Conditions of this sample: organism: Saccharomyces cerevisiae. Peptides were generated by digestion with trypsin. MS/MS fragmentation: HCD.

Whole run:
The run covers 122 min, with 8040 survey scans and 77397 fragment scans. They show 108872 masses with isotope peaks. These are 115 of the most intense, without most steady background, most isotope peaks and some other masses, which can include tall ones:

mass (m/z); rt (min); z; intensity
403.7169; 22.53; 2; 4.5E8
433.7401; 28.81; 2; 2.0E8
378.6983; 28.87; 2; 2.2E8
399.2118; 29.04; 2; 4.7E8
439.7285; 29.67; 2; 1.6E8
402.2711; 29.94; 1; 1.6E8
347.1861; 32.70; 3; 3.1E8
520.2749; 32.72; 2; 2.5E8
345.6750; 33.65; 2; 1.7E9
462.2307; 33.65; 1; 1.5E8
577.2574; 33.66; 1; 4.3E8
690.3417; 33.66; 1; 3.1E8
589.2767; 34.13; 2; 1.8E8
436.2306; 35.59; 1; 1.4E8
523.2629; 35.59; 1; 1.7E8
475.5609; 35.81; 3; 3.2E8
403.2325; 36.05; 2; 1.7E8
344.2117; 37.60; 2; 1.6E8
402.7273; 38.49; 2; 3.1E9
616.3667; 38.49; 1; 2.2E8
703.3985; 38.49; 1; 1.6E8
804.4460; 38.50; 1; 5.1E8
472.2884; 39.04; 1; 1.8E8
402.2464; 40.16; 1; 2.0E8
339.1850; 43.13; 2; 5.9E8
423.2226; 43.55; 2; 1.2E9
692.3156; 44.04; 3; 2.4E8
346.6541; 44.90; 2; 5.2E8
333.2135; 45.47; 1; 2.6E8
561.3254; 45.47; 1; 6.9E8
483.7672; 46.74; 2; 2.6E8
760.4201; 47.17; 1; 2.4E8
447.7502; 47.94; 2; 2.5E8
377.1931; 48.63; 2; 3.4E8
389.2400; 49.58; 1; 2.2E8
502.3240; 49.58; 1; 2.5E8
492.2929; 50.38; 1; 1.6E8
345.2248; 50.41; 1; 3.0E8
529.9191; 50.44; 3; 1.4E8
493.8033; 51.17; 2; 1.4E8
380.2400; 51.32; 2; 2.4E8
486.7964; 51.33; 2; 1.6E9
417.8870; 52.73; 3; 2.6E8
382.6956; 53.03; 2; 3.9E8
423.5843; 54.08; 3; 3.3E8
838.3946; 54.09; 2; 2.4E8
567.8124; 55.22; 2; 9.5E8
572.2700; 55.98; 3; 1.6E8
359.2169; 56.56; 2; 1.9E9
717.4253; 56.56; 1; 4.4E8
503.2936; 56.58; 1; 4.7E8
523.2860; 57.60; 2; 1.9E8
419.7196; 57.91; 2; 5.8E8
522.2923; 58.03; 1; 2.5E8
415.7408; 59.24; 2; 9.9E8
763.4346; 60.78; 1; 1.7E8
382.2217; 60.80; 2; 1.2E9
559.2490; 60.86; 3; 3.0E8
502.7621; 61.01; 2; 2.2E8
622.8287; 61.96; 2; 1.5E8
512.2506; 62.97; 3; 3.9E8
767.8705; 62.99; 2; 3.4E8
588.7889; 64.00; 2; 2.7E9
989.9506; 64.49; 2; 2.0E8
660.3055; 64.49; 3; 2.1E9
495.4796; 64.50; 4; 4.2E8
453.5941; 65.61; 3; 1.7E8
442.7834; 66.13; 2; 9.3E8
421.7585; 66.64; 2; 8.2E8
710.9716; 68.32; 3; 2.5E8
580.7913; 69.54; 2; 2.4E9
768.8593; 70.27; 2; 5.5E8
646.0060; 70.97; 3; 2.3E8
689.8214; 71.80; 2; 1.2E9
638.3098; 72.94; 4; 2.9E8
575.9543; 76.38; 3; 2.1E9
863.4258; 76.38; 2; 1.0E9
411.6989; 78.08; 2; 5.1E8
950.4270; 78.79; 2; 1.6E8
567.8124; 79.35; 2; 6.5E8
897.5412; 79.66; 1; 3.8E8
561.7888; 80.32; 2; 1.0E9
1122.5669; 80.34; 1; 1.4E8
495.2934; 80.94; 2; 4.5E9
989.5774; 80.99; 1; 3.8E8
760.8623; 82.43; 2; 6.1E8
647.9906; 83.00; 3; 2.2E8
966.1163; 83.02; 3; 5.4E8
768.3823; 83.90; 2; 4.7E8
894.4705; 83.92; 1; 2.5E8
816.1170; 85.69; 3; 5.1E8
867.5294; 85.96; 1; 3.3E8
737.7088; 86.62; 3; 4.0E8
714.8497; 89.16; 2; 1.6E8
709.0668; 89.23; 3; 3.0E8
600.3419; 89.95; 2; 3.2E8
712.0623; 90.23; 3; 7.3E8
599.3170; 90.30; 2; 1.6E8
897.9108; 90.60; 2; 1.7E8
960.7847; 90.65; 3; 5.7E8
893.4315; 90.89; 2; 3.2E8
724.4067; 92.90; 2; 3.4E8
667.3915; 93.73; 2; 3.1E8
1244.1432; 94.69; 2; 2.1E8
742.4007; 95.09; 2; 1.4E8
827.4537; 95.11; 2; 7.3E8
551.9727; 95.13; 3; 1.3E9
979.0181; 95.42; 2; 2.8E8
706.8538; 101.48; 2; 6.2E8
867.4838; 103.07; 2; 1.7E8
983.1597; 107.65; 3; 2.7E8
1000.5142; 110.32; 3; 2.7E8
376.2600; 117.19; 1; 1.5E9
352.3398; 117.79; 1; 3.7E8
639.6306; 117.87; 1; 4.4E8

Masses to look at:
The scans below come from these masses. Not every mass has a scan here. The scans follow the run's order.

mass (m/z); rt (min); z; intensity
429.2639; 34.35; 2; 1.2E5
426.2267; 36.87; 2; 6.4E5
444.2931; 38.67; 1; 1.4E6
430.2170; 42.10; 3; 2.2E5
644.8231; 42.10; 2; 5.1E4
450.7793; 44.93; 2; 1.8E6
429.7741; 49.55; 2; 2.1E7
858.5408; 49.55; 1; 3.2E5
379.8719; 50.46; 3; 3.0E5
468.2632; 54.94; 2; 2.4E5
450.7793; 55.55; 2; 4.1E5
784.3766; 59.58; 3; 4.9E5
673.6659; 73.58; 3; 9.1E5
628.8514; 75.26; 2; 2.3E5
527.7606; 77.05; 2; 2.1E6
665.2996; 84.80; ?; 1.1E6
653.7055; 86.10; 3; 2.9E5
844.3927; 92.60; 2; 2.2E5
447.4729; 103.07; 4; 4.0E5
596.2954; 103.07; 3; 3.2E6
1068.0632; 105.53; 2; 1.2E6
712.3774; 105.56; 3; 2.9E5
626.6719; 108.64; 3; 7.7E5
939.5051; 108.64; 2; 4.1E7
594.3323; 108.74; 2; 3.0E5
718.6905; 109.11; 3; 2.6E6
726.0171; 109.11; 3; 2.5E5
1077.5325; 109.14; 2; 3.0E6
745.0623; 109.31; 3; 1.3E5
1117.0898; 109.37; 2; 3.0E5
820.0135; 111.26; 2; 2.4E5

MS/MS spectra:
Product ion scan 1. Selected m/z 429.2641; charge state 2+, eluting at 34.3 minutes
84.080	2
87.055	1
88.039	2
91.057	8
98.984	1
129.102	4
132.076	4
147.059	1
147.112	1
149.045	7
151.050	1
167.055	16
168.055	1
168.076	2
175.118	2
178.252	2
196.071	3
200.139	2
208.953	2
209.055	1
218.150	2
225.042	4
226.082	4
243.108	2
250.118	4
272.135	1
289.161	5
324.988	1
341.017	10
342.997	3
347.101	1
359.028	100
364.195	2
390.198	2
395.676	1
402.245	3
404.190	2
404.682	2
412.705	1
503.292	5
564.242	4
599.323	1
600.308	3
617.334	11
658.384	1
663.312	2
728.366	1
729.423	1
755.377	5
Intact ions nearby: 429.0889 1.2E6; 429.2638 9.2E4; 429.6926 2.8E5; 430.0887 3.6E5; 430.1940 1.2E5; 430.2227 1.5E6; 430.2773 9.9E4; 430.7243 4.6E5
Fragment annotation:
147.112 y1
658.384 y8
729.423 y9
200.139 b2
129.102 y1-18
84.080 Imm-K-17
Putative peptide: KAAAALAGGK, 0.35

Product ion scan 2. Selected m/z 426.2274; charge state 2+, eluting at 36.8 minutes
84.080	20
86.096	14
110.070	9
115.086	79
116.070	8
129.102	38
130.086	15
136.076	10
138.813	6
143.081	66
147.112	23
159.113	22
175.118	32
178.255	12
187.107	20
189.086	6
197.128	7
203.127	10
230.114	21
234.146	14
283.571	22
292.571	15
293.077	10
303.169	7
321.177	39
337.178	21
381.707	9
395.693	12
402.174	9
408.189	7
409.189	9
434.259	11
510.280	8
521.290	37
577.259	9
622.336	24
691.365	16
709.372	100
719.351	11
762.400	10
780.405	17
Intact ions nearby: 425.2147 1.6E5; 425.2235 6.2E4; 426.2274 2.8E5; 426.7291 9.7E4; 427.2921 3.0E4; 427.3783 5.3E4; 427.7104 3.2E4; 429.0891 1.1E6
Fragment annotation:
147.112 y1
234.146 y2
321.177 y3
434.259 y4
521.290 y5
622.336 y6
709.372 y7
780.405 y8
143.081 b2
230.114 b3
129.102 y1-18
130.086 y1-17
303.169 y3-18
691.365 y7-18
762.400 y8-18
381.707 y8-18^2
115.086 a2
189.086 internal ST
84.080 Imm-K-17
86.096 Imm-L/I
Putative peptide: AASTSLSSK, 0.99

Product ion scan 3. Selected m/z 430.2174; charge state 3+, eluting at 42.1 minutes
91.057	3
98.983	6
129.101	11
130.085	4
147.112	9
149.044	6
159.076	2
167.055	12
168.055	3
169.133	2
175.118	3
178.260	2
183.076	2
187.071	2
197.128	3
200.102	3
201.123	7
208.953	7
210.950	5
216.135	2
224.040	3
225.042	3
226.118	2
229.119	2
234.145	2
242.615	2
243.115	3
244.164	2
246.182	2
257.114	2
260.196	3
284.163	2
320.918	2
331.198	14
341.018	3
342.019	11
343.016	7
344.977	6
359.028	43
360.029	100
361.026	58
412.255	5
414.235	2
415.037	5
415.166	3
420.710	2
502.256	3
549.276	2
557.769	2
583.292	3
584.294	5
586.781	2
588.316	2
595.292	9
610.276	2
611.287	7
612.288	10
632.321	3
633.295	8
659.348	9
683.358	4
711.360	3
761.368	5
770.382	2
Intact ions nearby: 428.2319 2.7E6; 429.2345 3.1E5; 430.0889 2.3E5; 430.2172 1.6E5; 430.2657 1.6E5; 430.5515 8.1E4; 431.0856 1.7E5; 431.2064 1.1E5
Fragment annotation:
147.112 y1
260.196 y2
632.321 y5
761.368 y6
502.256 y8^2
595.292 y10^2
130.085 y1-17
557.769 y9-18^2
586.781 y10-17^2
129.101 a2
Putative peptide: VGENKEDEQLK, 0.90

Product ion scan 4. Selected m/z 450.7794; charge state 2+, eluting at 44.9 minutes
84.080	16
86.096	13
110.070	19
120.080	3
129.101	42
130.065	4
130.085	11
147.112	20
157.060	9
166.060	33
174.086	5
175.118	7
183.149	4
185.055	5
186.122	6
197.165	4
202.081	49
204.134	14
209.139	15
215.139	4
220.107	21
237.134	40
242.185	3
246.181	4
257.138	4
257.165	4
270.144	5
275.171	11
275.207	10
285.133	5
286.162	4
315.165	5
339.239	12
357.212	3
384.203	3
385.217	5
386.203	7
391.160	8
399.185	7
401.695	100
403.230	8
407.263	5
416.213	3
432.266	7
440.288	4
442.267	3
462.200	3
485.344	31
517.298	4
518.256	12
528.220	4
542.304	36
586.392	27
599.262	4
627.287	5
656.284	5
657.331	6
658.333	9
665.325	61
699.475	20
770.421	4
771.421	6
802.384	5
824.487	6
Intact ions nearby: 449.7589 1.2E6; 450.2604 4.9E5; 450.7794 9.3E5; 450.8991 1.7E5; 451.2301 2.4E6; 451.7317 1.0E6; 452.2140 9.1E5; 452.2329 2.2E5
Fragment annotation:
147.112 y1
275.207 y2
485.344 y4
586.392 y5
699.475 y6
407.263 y7^2
202.081 b2
315.165 b3
416.213 b4
129.101 y1-18
130.085 y1-17
185.055 b2-17
399.185 b4-17
174.086 a2
442.267 prec-17^2
339.239 internal PLK
440.288 internal TPLK
84.080 Imm-K-17
86.096 Imm-L/I
Putative peptide: SNITPLKK, 0.99

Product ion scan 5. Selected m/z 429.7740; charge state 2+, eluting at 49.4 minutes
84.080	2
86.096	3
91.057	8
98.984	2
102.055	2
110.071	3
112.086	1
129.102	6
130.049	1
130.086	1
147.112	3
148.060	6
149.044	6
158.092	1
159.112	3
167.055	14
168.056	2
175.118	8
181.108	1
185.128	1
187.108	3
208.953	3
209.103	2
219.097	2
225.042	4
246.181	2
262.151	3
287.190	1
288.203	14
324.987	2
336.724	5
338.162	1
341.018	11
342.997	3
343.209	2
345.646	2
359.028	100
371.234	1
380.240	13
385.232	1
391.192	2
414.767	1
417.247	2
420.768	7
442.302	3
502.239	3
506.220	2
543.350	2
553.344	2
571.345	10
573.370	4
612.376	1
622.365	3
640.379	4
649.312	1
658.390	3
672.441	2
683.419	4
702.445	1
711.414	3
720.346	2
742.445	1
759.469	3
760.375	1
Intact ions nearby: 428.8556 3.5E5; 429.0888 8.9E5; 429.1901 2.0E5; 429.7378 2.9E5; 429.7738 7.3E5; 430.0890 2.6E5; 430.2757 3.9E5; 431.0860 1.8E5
Fragment annotation:
175.118 y1
288.203 y2
573.370 y5
287.190 y5^2
672.441 y6
336.724 y6^2
759.469 y7
380.240 y7^2
187.108 b2
571.345 b6
158.092 y1-17
742.445 y7-17
371.234 y7-18^2
159.112 a2
543.350 a6
420.768 prec-18^2
86.096 Imm-L/I
112.086 Imm-R-17
Putative peptide: VSVLTALR, 0.90

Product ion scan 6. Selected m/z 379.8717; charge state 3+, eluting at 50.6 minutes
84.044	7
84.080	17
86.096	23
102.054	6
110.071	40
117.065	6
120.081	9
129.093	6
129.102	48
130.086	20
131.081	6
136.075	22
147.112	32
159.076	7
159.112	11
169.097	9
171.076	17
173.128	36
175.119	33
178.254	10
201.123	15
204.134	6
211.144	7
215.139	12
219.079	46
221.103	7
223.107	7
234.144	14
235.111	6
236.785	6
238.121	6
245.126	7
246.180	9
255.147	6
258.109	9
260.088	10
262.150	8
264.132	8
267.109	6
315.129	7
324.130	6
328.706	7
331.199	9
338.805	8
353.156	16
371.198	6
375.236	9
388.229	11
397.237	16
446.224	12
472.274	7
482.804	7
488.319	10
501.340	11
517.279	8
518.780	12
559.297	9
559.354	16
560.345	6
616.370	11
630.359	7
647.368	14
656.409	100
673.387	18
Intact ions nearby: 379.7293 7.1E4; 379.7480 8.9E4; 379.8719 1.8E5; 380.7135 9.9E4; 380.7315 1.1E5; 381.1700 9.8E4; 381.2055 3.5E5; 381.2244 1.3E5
Fragment annotation:
175.119 y1
262.150 y2
375.236 y3
488.319 y4
559.354 y5
656.409 y6
328.706 y6^2
397.237 y7^2
518.780 y10^2
159.076 b2
245.126 y2-17
388.229 y7-18^2
131.081 a2
324.130 internal GEH
84.044 Imm-E-18
86.096 Imm-L/I
102.054 Imm-E
110.071 Imm-H
Putative peptide: TGGEHPAIISR, 0.99

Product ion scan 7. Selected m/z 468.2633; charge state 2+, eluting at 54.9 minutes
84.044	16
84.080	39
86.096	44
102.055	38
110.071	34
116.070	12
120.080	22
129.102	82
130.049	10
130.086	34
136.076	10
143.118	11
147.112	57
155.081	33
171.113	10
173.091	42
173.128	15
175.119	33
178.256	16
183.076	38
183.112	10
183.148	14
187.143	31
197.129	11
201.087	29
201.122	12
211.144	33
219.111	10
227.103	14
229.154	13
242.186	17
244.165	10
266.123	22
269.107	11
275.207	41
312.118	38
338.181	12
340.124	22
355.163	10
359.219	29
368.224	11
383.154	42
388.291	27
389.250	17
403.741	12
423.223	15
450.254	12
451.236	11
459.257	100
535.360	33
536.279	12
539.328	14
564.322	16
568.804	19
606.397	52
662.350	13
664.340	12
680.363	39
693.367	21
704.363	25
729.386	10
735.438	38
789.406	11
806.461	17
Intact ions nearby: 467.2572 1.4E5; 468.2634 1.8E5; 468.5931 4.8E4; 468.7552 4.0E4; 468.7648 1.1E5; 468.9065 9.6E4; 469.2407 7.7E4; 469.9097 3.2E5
Fragment annotation:
147.112 y1
275.207 y2
388.291 y3
535.360 y4
606.397 y5
735.438 y6
368.224 y6^2
403.741 y7^2
201.087 b2
789.406 b7
129.102 y1-18
130.086 y1-17
359.219 y6-18^2
183.076 b2-18
312.118 b3-18
383.154 b4-18
102.055 a1
173.091 a2
459.257 prec-18^2
219.111 internal AF
242.186 internal LK
84.044 Imm-E-18
84.080 Imm-K-17
86.096 Imm-L/I
120.080 Imm-F
Putative peptide: EAEAFLKK, 0.99

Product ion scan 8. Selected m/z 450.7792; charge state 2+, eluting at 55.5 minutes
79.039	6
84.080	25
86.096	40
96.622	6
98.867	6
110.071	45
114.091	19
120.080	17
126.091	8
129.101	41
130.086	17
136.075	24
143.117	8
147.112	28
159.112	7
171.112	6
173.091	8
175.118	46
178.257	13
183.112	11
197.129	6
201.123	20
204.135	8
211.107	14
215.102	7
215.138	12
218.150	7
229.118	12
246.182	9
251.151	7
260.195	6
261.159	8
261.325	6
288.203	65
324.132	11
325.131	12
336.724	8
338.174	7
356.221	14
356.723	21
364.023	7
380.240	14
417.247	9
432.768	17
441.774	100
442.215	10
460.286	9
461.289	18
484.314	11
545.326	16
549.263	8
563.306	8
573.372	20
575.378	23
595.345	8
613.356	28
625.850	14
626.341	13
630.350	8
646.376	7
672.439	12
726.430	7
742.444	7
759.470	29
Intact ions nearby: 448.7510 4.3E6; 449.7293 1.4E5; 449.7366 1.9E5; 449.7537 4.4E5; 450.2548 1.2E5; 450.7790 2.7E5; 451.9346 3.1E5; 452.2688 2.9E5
Relative to scan 5, this peptide measures about 42.01 Da heavier. Recurring here: that scan's y1, y2, y5, y6, y6^2, y7 and y7^2. Moved by the same mass: scan 5's b2 to 229.118, b6 to 613.356.
Fragment annotation:
175.118 y1
288.203 y2
460.286 y4
573.372 y5
672.439 y6
336.724 y6^2
759.470 y7
380.240 y7^2
229.118 b2
613.356 b6
726.430 b7
742.444 y7-17
211.107 b2-18
595.345 b6-18
114.091 a1
201.123 a2
441.774 prec-18^2
173.091 internal TA
197.129 internal LT-18
215.138 internal LT
86.096 Imm-L/I
Putative peptide: (ac)-VSVLTALR, 0.90

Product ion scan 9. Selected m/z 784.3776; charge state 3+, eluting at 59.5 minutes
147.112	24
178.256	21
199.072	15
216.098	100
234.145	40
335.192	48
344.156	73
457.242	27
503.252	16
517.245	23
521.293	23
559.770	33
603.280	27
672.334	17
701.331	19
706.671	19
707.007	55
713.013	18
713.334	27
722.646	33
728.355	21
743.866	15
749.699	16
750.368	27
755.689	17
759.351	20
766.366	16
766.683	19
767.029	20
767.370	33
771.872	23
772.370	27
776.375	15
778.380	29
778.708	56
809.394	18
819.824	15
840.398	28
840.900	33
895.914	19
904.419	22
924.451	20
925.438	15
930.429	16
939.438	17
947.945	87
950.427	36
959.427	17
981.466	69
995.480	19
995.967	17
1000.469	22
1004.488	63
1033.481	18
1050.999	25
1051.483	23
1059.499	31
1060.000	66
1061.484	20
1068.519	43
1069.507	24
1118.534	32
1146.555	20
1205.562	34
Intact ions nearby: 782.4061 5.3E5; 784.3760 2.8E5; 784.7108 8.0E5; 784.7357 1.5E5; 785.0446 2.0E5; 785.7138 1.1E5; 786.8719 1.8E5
Fragment annotation:
147.112 y1
234.145 y2
335.192 y3
521.293 y5
766.366 y7
924.451 y9
981.466 y10
1118.534 y11
559.770 y11^2
1205.562 y12
603.280 y12^2
728.355 y14^2
771.872 y15^2
840.398 y16^2
904.419 y17^2
947.945 y18^2
1004.488 y19^2
1068.519 y20^2
216.098 b2
344.156 b3
457.242 b4
672.334 b6
809.394 b7
1033.481 b9
517.245 b9^2
1146.555 b10
959.427 b18^2
1059.499 b20^2
895.914 y17-17^2
939.438 y18-17^2
995.480 y19-18^2
995.967 y19-17^2
1060.000 y20-17^2
199.072 b2-17
950.427 b18-18^2
1000.469 b19-17^2
778.380 prec-18^3
778.708 prec-17^3
772.370 y15^2+i
840.900 y16^2+i
Putative peptide: SQQLSQHSHISHGSAC[+71.0371]ASVTSK, 0.90

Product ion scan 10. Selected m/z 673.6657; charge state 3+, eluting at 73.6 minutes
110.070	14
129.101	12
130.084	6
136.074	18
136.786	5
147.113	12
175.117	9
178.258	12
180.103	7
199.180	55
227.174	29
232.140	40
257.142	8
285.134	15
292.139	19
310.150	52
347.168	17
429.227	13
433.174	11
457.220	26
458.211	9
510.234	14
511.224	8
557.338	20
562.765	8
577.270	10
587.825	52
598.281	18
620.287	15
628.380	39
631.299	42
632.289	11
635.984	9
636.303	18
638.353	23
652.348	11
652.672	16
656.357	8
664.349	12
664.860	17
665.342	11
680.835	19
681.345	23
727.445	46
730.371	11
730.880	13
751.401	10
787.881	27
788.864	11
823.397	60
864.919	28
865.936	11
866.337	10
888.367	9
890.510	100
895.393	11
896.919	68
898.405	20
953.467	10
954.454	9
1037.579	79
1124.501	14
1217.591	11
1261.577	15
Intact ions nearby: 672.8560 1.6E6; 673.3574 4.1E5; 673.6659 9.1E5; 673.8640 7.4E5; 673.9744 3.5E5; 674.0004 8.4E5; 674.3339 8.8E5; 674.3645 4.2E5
Fragment annotation:
175.117 y1
232.140 y2
347.168 y3
510.234 y4
751.401 y6
1124.501 y9
562.765 y9^2
1261.577 y10
631.299 y10^2
680.835 y11^2
730.371 y12^2
787.881 y13^2
823.397 y14^2
896.919 y15^2
598.281 y15^3
953.467 y16^2
227.174 b2
864.919 y15-64^2
199.180 a2
433.174 internal M(ox)ADV
110.070 Imm-H
136.074 Imm-Y
Putative peptide: LLM(ox)ADVVHDEELKYN(deam)GR, 0.99

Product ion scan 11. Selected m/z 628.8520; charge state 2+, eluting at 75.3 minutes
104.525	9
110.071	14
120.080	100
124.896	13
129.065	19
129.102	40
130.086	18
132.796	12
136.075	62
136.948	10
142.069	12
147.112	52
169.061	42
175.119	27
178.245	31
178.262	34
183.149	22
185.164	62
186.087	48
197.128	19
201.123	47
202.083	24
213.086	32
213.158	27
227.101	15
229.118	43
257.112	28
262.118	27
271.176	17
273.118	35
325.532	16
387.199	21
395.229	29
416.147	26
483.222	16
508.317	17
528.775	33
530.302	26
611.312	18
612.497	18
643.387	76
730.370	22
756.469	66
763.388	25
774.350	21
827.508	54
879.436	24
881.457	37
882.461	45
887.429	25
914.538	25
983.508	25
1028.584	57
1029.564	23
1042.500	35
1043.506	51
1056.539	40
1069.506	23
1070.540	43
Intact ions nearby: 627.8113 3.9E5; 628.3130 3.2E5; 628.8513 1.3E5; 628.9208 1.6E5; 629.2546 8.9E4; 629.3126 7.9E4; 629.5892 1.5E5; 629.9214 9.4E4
Fragment annotation:
175.119 y1
530.302 y4
643.387 y5
756.469 y6
827.508 y7
914.538 y8
1028.584 y9
229.118 b2
271.176 y2-17
483.222 b5-18
201.123 a2
273.118 internal NSA
Putative peptide: VENSAIIQNLR, 0.99

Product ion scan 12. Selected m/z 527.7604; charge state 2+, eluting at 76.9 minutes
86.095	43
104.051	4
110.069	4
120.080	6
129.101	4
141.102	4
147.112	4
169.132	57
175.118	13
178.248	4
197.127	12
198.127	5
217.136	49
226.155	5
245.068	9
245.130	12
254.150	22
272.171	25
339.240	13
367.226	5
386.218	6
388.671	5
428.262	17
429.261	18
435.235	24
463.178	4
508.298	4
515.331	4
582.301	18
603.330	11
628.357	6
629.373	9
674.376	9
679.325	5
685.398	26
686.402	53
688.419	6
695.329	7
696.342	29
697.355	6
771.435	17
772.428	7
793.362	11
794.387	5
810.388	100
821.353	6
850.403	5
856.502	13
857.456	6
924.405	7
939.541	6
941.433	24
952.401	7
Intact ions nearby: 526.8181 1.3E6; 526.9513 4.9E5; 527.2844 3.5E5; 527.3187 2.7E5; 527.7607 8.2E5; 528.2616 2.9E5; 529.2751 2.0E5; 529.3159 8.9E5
Fragment annotation:
175.118 y1
272.171 y2
435.235 y3
582.301 y4
696.342 y5
810.388 y6
941.433 y7
245.130 b2
679.325 y5-17
793.362 y6-17
924.405 y7-17
217.136 a2
86.095 Imm-L/I
104.051 Imm-M
120.080 Imm-F
Putative peptide: LMNNFYPR, 0.99

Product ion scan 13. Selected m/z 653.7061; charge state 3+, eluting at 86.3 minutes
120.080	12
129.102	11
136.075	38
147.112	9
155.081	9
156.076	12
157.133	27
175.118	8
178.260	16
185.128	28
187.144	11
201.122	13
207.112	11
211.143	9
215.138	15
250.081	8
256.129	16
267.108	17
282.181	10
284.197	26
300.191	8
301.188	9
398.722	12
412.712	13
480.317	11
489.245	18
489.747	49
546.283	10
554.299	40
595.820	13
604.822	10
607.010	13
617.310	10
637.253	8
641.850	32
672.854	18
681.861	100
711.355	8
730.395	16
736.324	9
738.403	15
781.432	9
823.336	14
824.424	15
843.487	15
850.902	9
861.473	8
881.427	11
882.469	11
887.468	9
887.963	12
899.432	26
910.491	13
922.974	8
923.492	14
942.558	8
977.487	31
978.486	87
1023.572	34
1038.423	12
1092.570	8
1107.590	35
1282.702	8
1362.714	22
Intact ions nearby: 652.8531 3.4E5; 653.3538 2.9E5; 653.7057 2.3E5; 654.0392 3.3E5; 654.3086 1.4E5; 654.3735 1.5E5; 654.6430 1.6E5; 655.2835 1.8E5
Fragment annotation:
175.118 y1
781.432 y6
1107.590 y9
554.299 y9^2
604.822 y10^2
1362.714 y12
681.861 y12^2
738.403 y13^2
185.128 b2
284.197 b3
595.820 y10-18^2
672.854 y12-18^2
157.133 a2
256.129 internal PGT
282.181 internal VVT-18
300.191 internal VVT
Putative peptide: AIVVTLPGTPQTEHLINR, 0.99

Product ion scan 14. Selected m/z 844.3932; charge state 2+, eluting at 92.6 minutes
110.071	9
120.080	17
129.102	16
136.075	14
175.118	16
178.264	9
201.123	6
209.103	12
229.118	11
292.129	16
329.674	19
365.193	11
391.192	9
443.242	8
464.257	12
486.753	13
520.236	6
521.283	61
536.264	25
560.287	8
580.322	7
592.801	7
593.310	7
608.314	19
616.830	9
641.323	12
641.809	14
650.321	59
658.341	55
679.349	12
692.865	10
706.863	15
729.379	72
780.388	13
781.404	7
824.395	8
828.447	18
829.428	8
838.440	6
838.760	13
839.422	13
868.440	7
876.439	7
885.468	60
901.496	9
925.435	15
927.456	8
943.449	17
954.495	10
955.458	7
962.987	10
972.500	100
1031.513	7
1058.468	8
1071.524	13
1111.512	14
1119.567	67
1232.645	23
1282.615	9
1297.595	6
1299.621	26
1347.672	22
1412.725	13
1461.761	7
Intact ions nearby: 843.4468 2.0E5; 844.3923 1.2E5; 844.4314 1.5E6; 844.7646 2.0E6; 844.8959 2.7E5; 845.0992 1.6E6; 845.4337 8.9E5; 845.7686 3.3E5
Fragment annotation:
824.395 y7
925.435 y8
1111.512 y9
1297.595 y10
129.102 y1-18
136.075 Imm-Y
Putative peptide: VYQWWTTQDMTTK, 0.90
Probable second peptide in the scan: LKDNHATYQLDLFSGVAHGFAAR (3+, m/z 844.43): y1 175.118, y5 521.283, b5 608.314, y6 658.341, y7 729.379, y8 828.447, y9 885.468, y10 972.500, b9 1071.524, b12 1412.725

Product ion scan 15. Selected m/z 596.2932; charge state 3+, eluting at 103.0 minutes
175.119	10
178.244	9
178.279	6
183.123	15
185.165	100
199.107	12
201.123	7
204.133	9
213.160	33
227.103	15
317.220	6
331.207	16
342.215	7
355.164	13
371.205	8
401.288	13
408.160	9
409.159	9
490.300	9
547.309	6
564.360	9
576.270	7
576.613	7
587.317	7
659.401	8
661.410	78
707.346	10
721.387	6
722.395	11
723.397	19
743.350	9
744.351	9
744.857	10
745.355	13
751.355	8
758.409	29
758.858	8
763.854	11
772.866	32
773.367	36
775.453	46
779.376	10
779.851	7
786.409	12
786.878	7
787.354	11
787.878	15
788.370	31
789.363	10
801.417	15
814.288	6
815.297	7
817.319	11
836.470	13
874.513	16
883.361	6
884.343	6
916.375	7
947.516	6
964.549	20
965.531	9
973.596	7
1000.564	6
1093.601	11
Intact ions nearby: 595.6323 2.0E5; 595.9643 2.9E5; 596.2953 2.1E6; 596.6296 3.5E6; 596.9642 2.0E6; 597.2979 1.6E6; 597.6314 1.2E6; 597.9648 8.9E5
Fragment annotation:
175.119 y1
401.288 y3
564.360 y4
661.410 y5
331.207 y5^2
775.453 y6
874.513 y7
973.596 y8
744.351 y12^2
787.878 y13^2
213.160 b2
814.288 b7
758.409 y6-17
185.165 a2
201.123 internal LS
744.857 y12^2+i
745.355 y12^2+2i
Putative peptide: VLSGEFQVVNPYLLR with an iron(III) ion in place of three protons (+52.911 Da); the site is not settled, 0.90

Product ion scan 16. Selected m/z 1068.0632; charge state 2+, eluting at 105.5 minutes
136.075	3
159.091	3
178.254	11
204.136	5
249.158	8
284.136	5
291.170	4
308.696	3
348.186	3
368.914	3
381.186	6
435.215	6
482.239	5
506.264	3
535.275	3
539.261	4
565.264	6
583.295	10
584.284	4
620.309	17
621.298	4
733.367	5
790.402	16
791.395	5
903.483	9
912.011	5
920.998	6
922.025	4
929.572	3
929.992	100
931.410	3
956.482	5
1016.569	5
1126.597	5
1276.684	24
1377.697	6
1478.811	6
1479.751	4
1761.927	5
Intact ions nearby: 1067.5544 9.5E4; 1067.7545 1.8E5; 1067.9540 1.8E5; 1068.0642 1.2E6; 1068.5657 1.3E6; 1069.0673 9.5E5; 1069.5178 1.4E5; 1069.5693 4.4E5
Fragment annotation:
204.136 y2
291.170 y3
348.186 y4
435.215 y5
506.264 y6
620.309 y8
790.402 y10
903.483 y11
1016.569 y12
1276.684 y14
1478.811 y16
1761.927 y18
929.992 y19^2
956.482 b8
920.998 y19-18^2
249.158 a2
482.239 internal PPWT
136.075 Imm-Y
159.091 Imm-W
Putative peptide: YIPPWTTPYIIGIGGASGSGK, 0.99

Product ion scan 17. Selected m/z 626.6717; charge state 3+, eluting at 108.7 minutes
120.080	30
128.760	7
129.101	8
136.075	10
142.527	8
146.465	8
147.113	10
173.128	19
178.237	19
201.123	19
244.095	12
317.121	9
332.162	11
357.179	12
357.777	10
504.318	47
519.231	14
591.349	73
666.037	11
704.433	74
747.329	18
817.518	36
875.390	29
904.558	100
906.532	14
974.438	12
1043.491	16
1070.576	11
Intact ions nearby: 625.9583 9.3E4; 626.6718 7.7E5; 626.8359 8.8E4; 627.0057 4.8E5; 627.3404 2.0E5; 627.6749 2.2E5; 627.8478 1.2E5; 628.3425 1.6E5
Fragment annotation:
147.113 y1
504.318 y4
591.349 y5
704.433 y6
817.518 y7
747.329 b7
875.390 b8
129.101 y1-18
173.128 internal SL-28
201.123 internal SL
244.095 internal DQ
332.162 internal SPF
357.179 internal LDQ
120.080 Imm-F
Putative peptide: GGFQELDQVSLLSPFLK, 0.99

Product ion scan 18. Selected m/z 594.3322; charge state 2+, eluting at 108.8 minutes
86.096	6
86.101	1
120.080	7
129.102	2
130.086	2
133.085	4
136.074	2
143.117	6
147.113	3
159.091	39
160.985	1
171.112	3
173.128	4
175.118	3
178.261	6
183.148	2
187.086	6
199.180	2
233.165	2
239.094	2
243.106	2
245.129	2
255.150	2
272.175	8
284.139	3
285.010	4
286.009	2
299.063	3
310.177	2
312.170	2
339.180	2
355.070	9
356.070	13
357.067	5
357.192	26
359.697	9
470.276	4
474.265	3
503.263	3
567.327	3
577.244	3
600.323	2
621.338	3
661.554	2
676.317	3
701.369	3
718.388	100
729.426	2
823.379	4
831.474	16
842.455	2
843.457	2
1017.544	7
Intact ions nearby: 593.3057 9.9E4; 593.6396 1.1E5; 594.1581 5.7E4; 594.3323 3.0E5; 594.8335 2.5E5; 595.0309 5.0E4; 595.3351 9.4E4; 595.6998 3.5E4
Fragment annotation:
175.118 y1
474.265 y4
621.338 y5
718.388 y6
359.697 y6^2
831.474 y7
1017.544 y8
171.112 b2
357.192 b3
470.276 b4
567.327 b5
701.369 y6-17
339.180 b3-18
143.117 a2
245.129 internal PF
86.096 Imm-L/I
120.080 Imm-F
159.091 Imm-W
Putative peptide: GLWLPFLGER, 0.99

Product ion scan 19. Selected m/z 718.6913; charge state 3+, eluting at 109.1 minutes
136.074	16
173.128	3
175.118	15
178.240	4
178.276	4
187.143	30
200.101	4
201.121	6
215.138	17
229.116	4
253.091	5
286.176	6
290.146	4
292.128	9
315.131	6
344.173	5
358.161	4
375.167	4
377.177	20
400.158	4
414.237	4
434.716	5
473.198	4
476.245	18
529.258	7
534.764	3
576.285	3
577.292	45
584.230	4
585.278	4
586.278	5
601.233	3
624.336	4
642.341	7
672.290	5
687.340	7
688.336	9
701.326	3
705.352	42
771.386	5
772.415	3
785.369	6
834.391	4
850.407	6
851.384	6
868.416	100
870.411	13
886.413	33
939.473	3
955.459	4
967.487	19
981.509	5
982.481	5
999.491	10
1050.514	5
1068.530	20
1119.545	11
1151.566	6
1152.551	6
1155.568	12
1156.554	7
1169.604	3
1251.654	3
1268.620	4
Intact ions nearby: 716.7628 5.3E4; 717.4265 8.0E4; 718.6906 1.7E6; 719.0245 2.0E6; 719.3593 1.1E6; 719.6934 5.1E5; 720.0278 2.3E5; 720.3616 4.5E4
Fragment annotation:
175.118 y1
290.146 y2
377.177 y3
476.245 y4
577.292 y5
705.352 y6
868.416 y7
434.716 y7^2
967.487 y8
1068.530 y9
534.764 y9^2
1155.568 y10
215.138 b2
286.176 b3
414.237 b4
529.258 b5
642.341 b6
771.386 b7
886.413 b8
999.491 b9
687.340 y6-18
344.173 y6-18^2
850.407 y7-18
851.384 y7-17
1050.514 y9-18
624.336 b6-18
982.481 b9-17
1268.620 b12-18
187.143 a2
173.128 internal LS-28
200.101 internal AQ
201.121 internal LS
229.116 internal DL
292.128 internal YQ
315.131 internal AQD
358.161 internal DLE
136.074 Imm-Y
Putative peptide: TLAQDLEDLSTVYQTVSDR, 0.99

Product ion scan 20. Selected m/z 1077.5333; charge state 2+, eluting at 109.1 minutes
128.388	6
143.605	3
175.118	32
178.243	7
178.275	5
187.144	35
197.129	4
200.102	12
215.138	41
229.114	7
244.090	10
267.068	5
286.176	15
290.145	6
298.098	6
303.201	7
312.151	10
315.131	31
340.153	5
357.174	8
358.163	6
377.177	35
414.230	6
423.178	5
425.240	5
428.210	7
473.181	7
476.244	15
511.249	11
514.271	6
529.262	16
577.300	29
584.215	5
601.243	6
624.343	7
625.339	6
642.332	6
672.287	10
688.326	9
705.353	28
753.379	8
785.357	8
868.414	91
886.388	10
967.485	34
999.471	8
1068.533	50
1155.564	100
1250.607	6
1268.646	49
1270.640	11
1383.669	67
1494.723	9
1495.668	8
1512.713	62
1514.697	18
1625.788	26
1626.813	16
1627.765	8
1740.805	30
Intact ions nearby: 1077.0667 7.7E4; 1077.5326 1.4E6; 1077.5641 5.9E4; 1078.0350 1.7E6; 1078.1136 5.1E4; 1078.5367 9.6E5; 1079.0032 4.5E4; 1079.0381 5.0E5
Same neutral mass as scan 19, at another charge and at about the same time. Recurring here: scan 19's y3, y4, y5, y6, y7, y8, y9 and y10.
Fragment annotation:
175.118 y1
290.145 y2
377.177 y3
476.244 y4
577.300 y5
705.353 y6
868.414 y7
967.485 y8
1068.533 y9
1155.564 y10
1268.646 y11
1383.669 y12
1512.713 y13
1625.788 y14
1740.805 y15
215.138 b2
286.176 b3
414.230 b4
529.262 b5
688.326 y6-17
1494.723 y13-18
1495.668 y13-17
197.129 b2-18
511.249 b5-18
624.343 b6-18
753.379 b7-18
187.144 a2
200.102 internal AQ
244.090 internal QD
315.131 internal AQD
357.174 internal QDL
358.163 internal DLE
428.210 internal LAQD
Putative peptide: TLAQDLEDLSTVYQTVSDR, 0.99

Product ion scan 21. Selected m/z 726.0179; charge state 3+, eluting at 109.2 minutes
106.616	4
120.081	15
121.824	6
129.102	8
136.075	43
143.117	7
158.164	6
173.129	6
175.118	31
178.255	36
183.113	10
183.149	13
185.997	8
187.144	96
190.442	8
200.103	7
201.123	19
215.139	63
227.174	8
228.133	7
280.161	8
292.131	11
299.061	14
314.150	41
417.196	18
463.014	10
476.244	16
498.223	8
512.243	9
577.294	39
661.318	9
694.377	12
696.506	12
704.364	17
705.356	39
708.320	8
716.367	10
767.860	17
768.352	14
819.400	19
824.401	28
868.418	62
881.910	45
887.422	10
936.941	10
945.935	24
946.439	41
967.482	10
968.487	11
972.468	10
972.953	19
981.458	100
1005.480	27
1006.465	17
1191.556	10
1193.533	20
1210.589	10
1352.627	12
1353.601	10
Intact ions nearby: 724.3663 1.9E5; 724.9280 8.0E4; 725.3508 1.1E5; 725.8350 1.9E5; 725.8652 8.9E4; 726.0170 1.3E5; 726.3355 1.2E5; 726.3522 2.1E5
Compared with scan 19, the neutral mass is about 21.98 Da heavier. Shared peaks include that scan's b2, y1, y4, y5, y6, y7 and y8.
Fragment annotation:
175.118 y1
476.244 y4
577.294 y5
705.356 y6
868.418 y7
967.482 y8
767.860 y13^2
824.401 y14^2
881.910 y15^2
945.935 y16^2
981.458 y17^2
215.139 b2
936.941 y16-18^2
972.468 y17-18^2
972.953 y17-17^2
512.243 b5-17
1191.556 b11-18
187.144 a2
173.129 internal LS-28
183.113 internal LS-18
200.103 internal AQ
201.123 internal LS
292.131 internal YQ
417.196 internal DLST
136.075 Imm-Y
946.439 y16^2+i
968.487 y8+i
Putative peptide: TLAQDLEDLSTVYQTVSDR with a sodium ion in place of a proton (+21.982 Da) (unlocalised), 0.90

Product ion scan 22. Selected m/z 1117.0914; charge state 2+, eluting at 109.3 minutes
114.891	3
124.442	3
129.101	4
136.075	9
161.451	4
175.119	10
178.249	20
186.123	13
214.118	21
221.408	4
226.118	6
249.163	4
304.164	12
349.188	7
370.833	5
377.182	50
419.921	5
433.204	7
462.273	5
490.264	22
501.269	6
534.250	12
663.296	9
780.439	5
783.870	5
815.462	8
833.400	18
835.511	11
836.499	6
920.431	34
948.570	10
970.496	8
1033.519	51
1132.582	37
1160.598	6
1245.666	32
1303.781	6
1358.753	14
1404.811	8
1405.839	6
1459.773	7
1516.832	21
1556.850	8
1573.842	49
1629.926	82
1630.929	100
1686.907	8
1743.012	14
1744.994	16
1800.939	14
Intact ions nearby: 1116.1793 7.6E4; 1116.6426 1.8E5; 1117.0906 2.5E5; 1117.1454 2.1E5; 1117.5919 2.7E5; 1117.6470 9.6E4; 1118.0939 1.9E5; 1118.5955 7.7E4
Fragment annotation:
175.119 y1
534.250 y4
663.296 y5
833.400 y7
920.431 y8
1033.519 y9
1132.582 y10
1245.666 y11
1358.753 y12
1516.832 y14
1573.842 y15
1686.907 y16
304.164 b3
433.204 b4
970.496 b11-18
Putative peptide: FGVEGGLGGTLLVLSGIETEER, 0.99
Probable second peptide in the scan: NVYLLPQTNQLLGLYTIIR (2+, m/z 1116.64): b2 214.118, b3 377.182, b4 490.264, y12 1404.811, y14 1629.926, y15 1743.012

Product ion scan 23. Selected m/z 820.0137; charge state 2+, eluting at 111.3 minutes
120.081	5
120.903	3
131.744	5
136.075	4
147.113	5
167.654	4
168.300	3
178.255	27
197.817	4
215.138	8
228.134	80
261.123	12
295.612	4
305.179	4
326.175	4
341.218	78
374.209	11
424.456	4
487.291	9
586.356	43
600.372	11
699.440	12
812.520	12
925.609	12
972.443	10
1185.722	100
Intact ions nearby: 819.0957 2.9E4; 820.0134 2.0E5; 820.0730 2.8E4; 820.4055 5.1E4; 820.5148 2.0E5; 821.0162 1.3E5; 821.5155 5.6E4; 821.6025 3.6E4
Fragment annotation:
147.113 y1
305.179 y3
586.356 y6
699.440 y7
812.520 y8
925.609 y9
1185.722 y11
228.134 b2
341.218 b3
261.123 internal PY
374.209 internal LPY
487.291 internal LLPY
600.372 internal PYILL
136.075 Imm-Y
Putative peptide: INLLPYILLPIASAK, 0.99

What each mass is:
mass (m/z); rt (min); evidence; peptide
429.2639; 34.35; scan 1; KAAAALAGGK (only a guess)
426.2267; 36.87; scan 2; AASTSLSSK
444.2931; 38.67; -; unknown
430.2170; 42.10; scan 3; VGENKEDEQLK
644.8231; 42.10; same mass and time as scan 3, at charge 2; VGENKEDEQLK
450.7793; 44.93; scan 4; SNITPLKK
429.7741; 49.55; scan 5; VSVLTALR
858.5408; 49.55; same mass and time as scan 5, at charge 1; VSVLTALR
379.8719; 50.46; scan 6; TGGEHPAIISR
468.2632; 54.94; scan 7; EAEAFLKK
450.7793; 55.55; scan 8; (ac)-VSVLTALR
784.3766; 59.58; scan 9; SQQLSQHSHISHGSAC[+71.0371]ASVTSK
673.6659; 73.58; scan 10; LLM(ox)ADVVHDEELKYN(deam)GR
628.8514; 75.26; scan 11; VENSAIIQNLR
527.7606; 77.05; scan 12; LMNNFYPR
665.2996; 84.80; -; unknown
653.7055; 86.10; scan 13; AIVVTLPGTPQTEHLINR
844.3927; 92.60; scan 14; VYQWWTTQDMTTK
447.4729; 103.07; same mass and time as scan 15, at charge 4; VLSGEFQVVNPYLLR plus an iron(III) ion in place of three protons (+52.911 Da), site not determined
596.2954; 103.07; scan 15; VLSGEFQVVNPYLLR, carrying an iron(III) ion in place of three protons (+52.911 Da) at an undetermined site
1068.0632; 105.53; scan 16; YIPPWTTPYIIGIGGASGSGK
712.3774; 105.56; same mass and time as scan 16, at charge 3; YIPPWTTPYIIGIGGASGSGK
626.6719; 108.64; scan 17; GGFQELDQVSLLSPFLK
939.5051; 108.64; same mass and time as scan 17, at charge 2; GGFQELDQVSLLSPFLK
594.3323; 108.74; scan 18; GLWLPFLGER
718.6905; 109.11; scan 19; TLAQDLEDLSTVYQTVSDR
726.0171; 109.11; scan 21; TLAQDLEDLSTVYQTVSDR, carrying a sodium ion in place of a proton (+21.982 Da) at an undetermined site
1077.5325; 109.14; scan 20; TLAQDLEDLSTVYQTVSDR
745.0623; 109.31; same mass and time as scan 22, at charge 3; FGVEGGLGGTLLVLSGIETEER
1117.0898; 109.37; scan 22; FGVEGGLGGTLLVLSGIETEER
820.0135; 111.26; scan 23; INLLPYILLPIASAK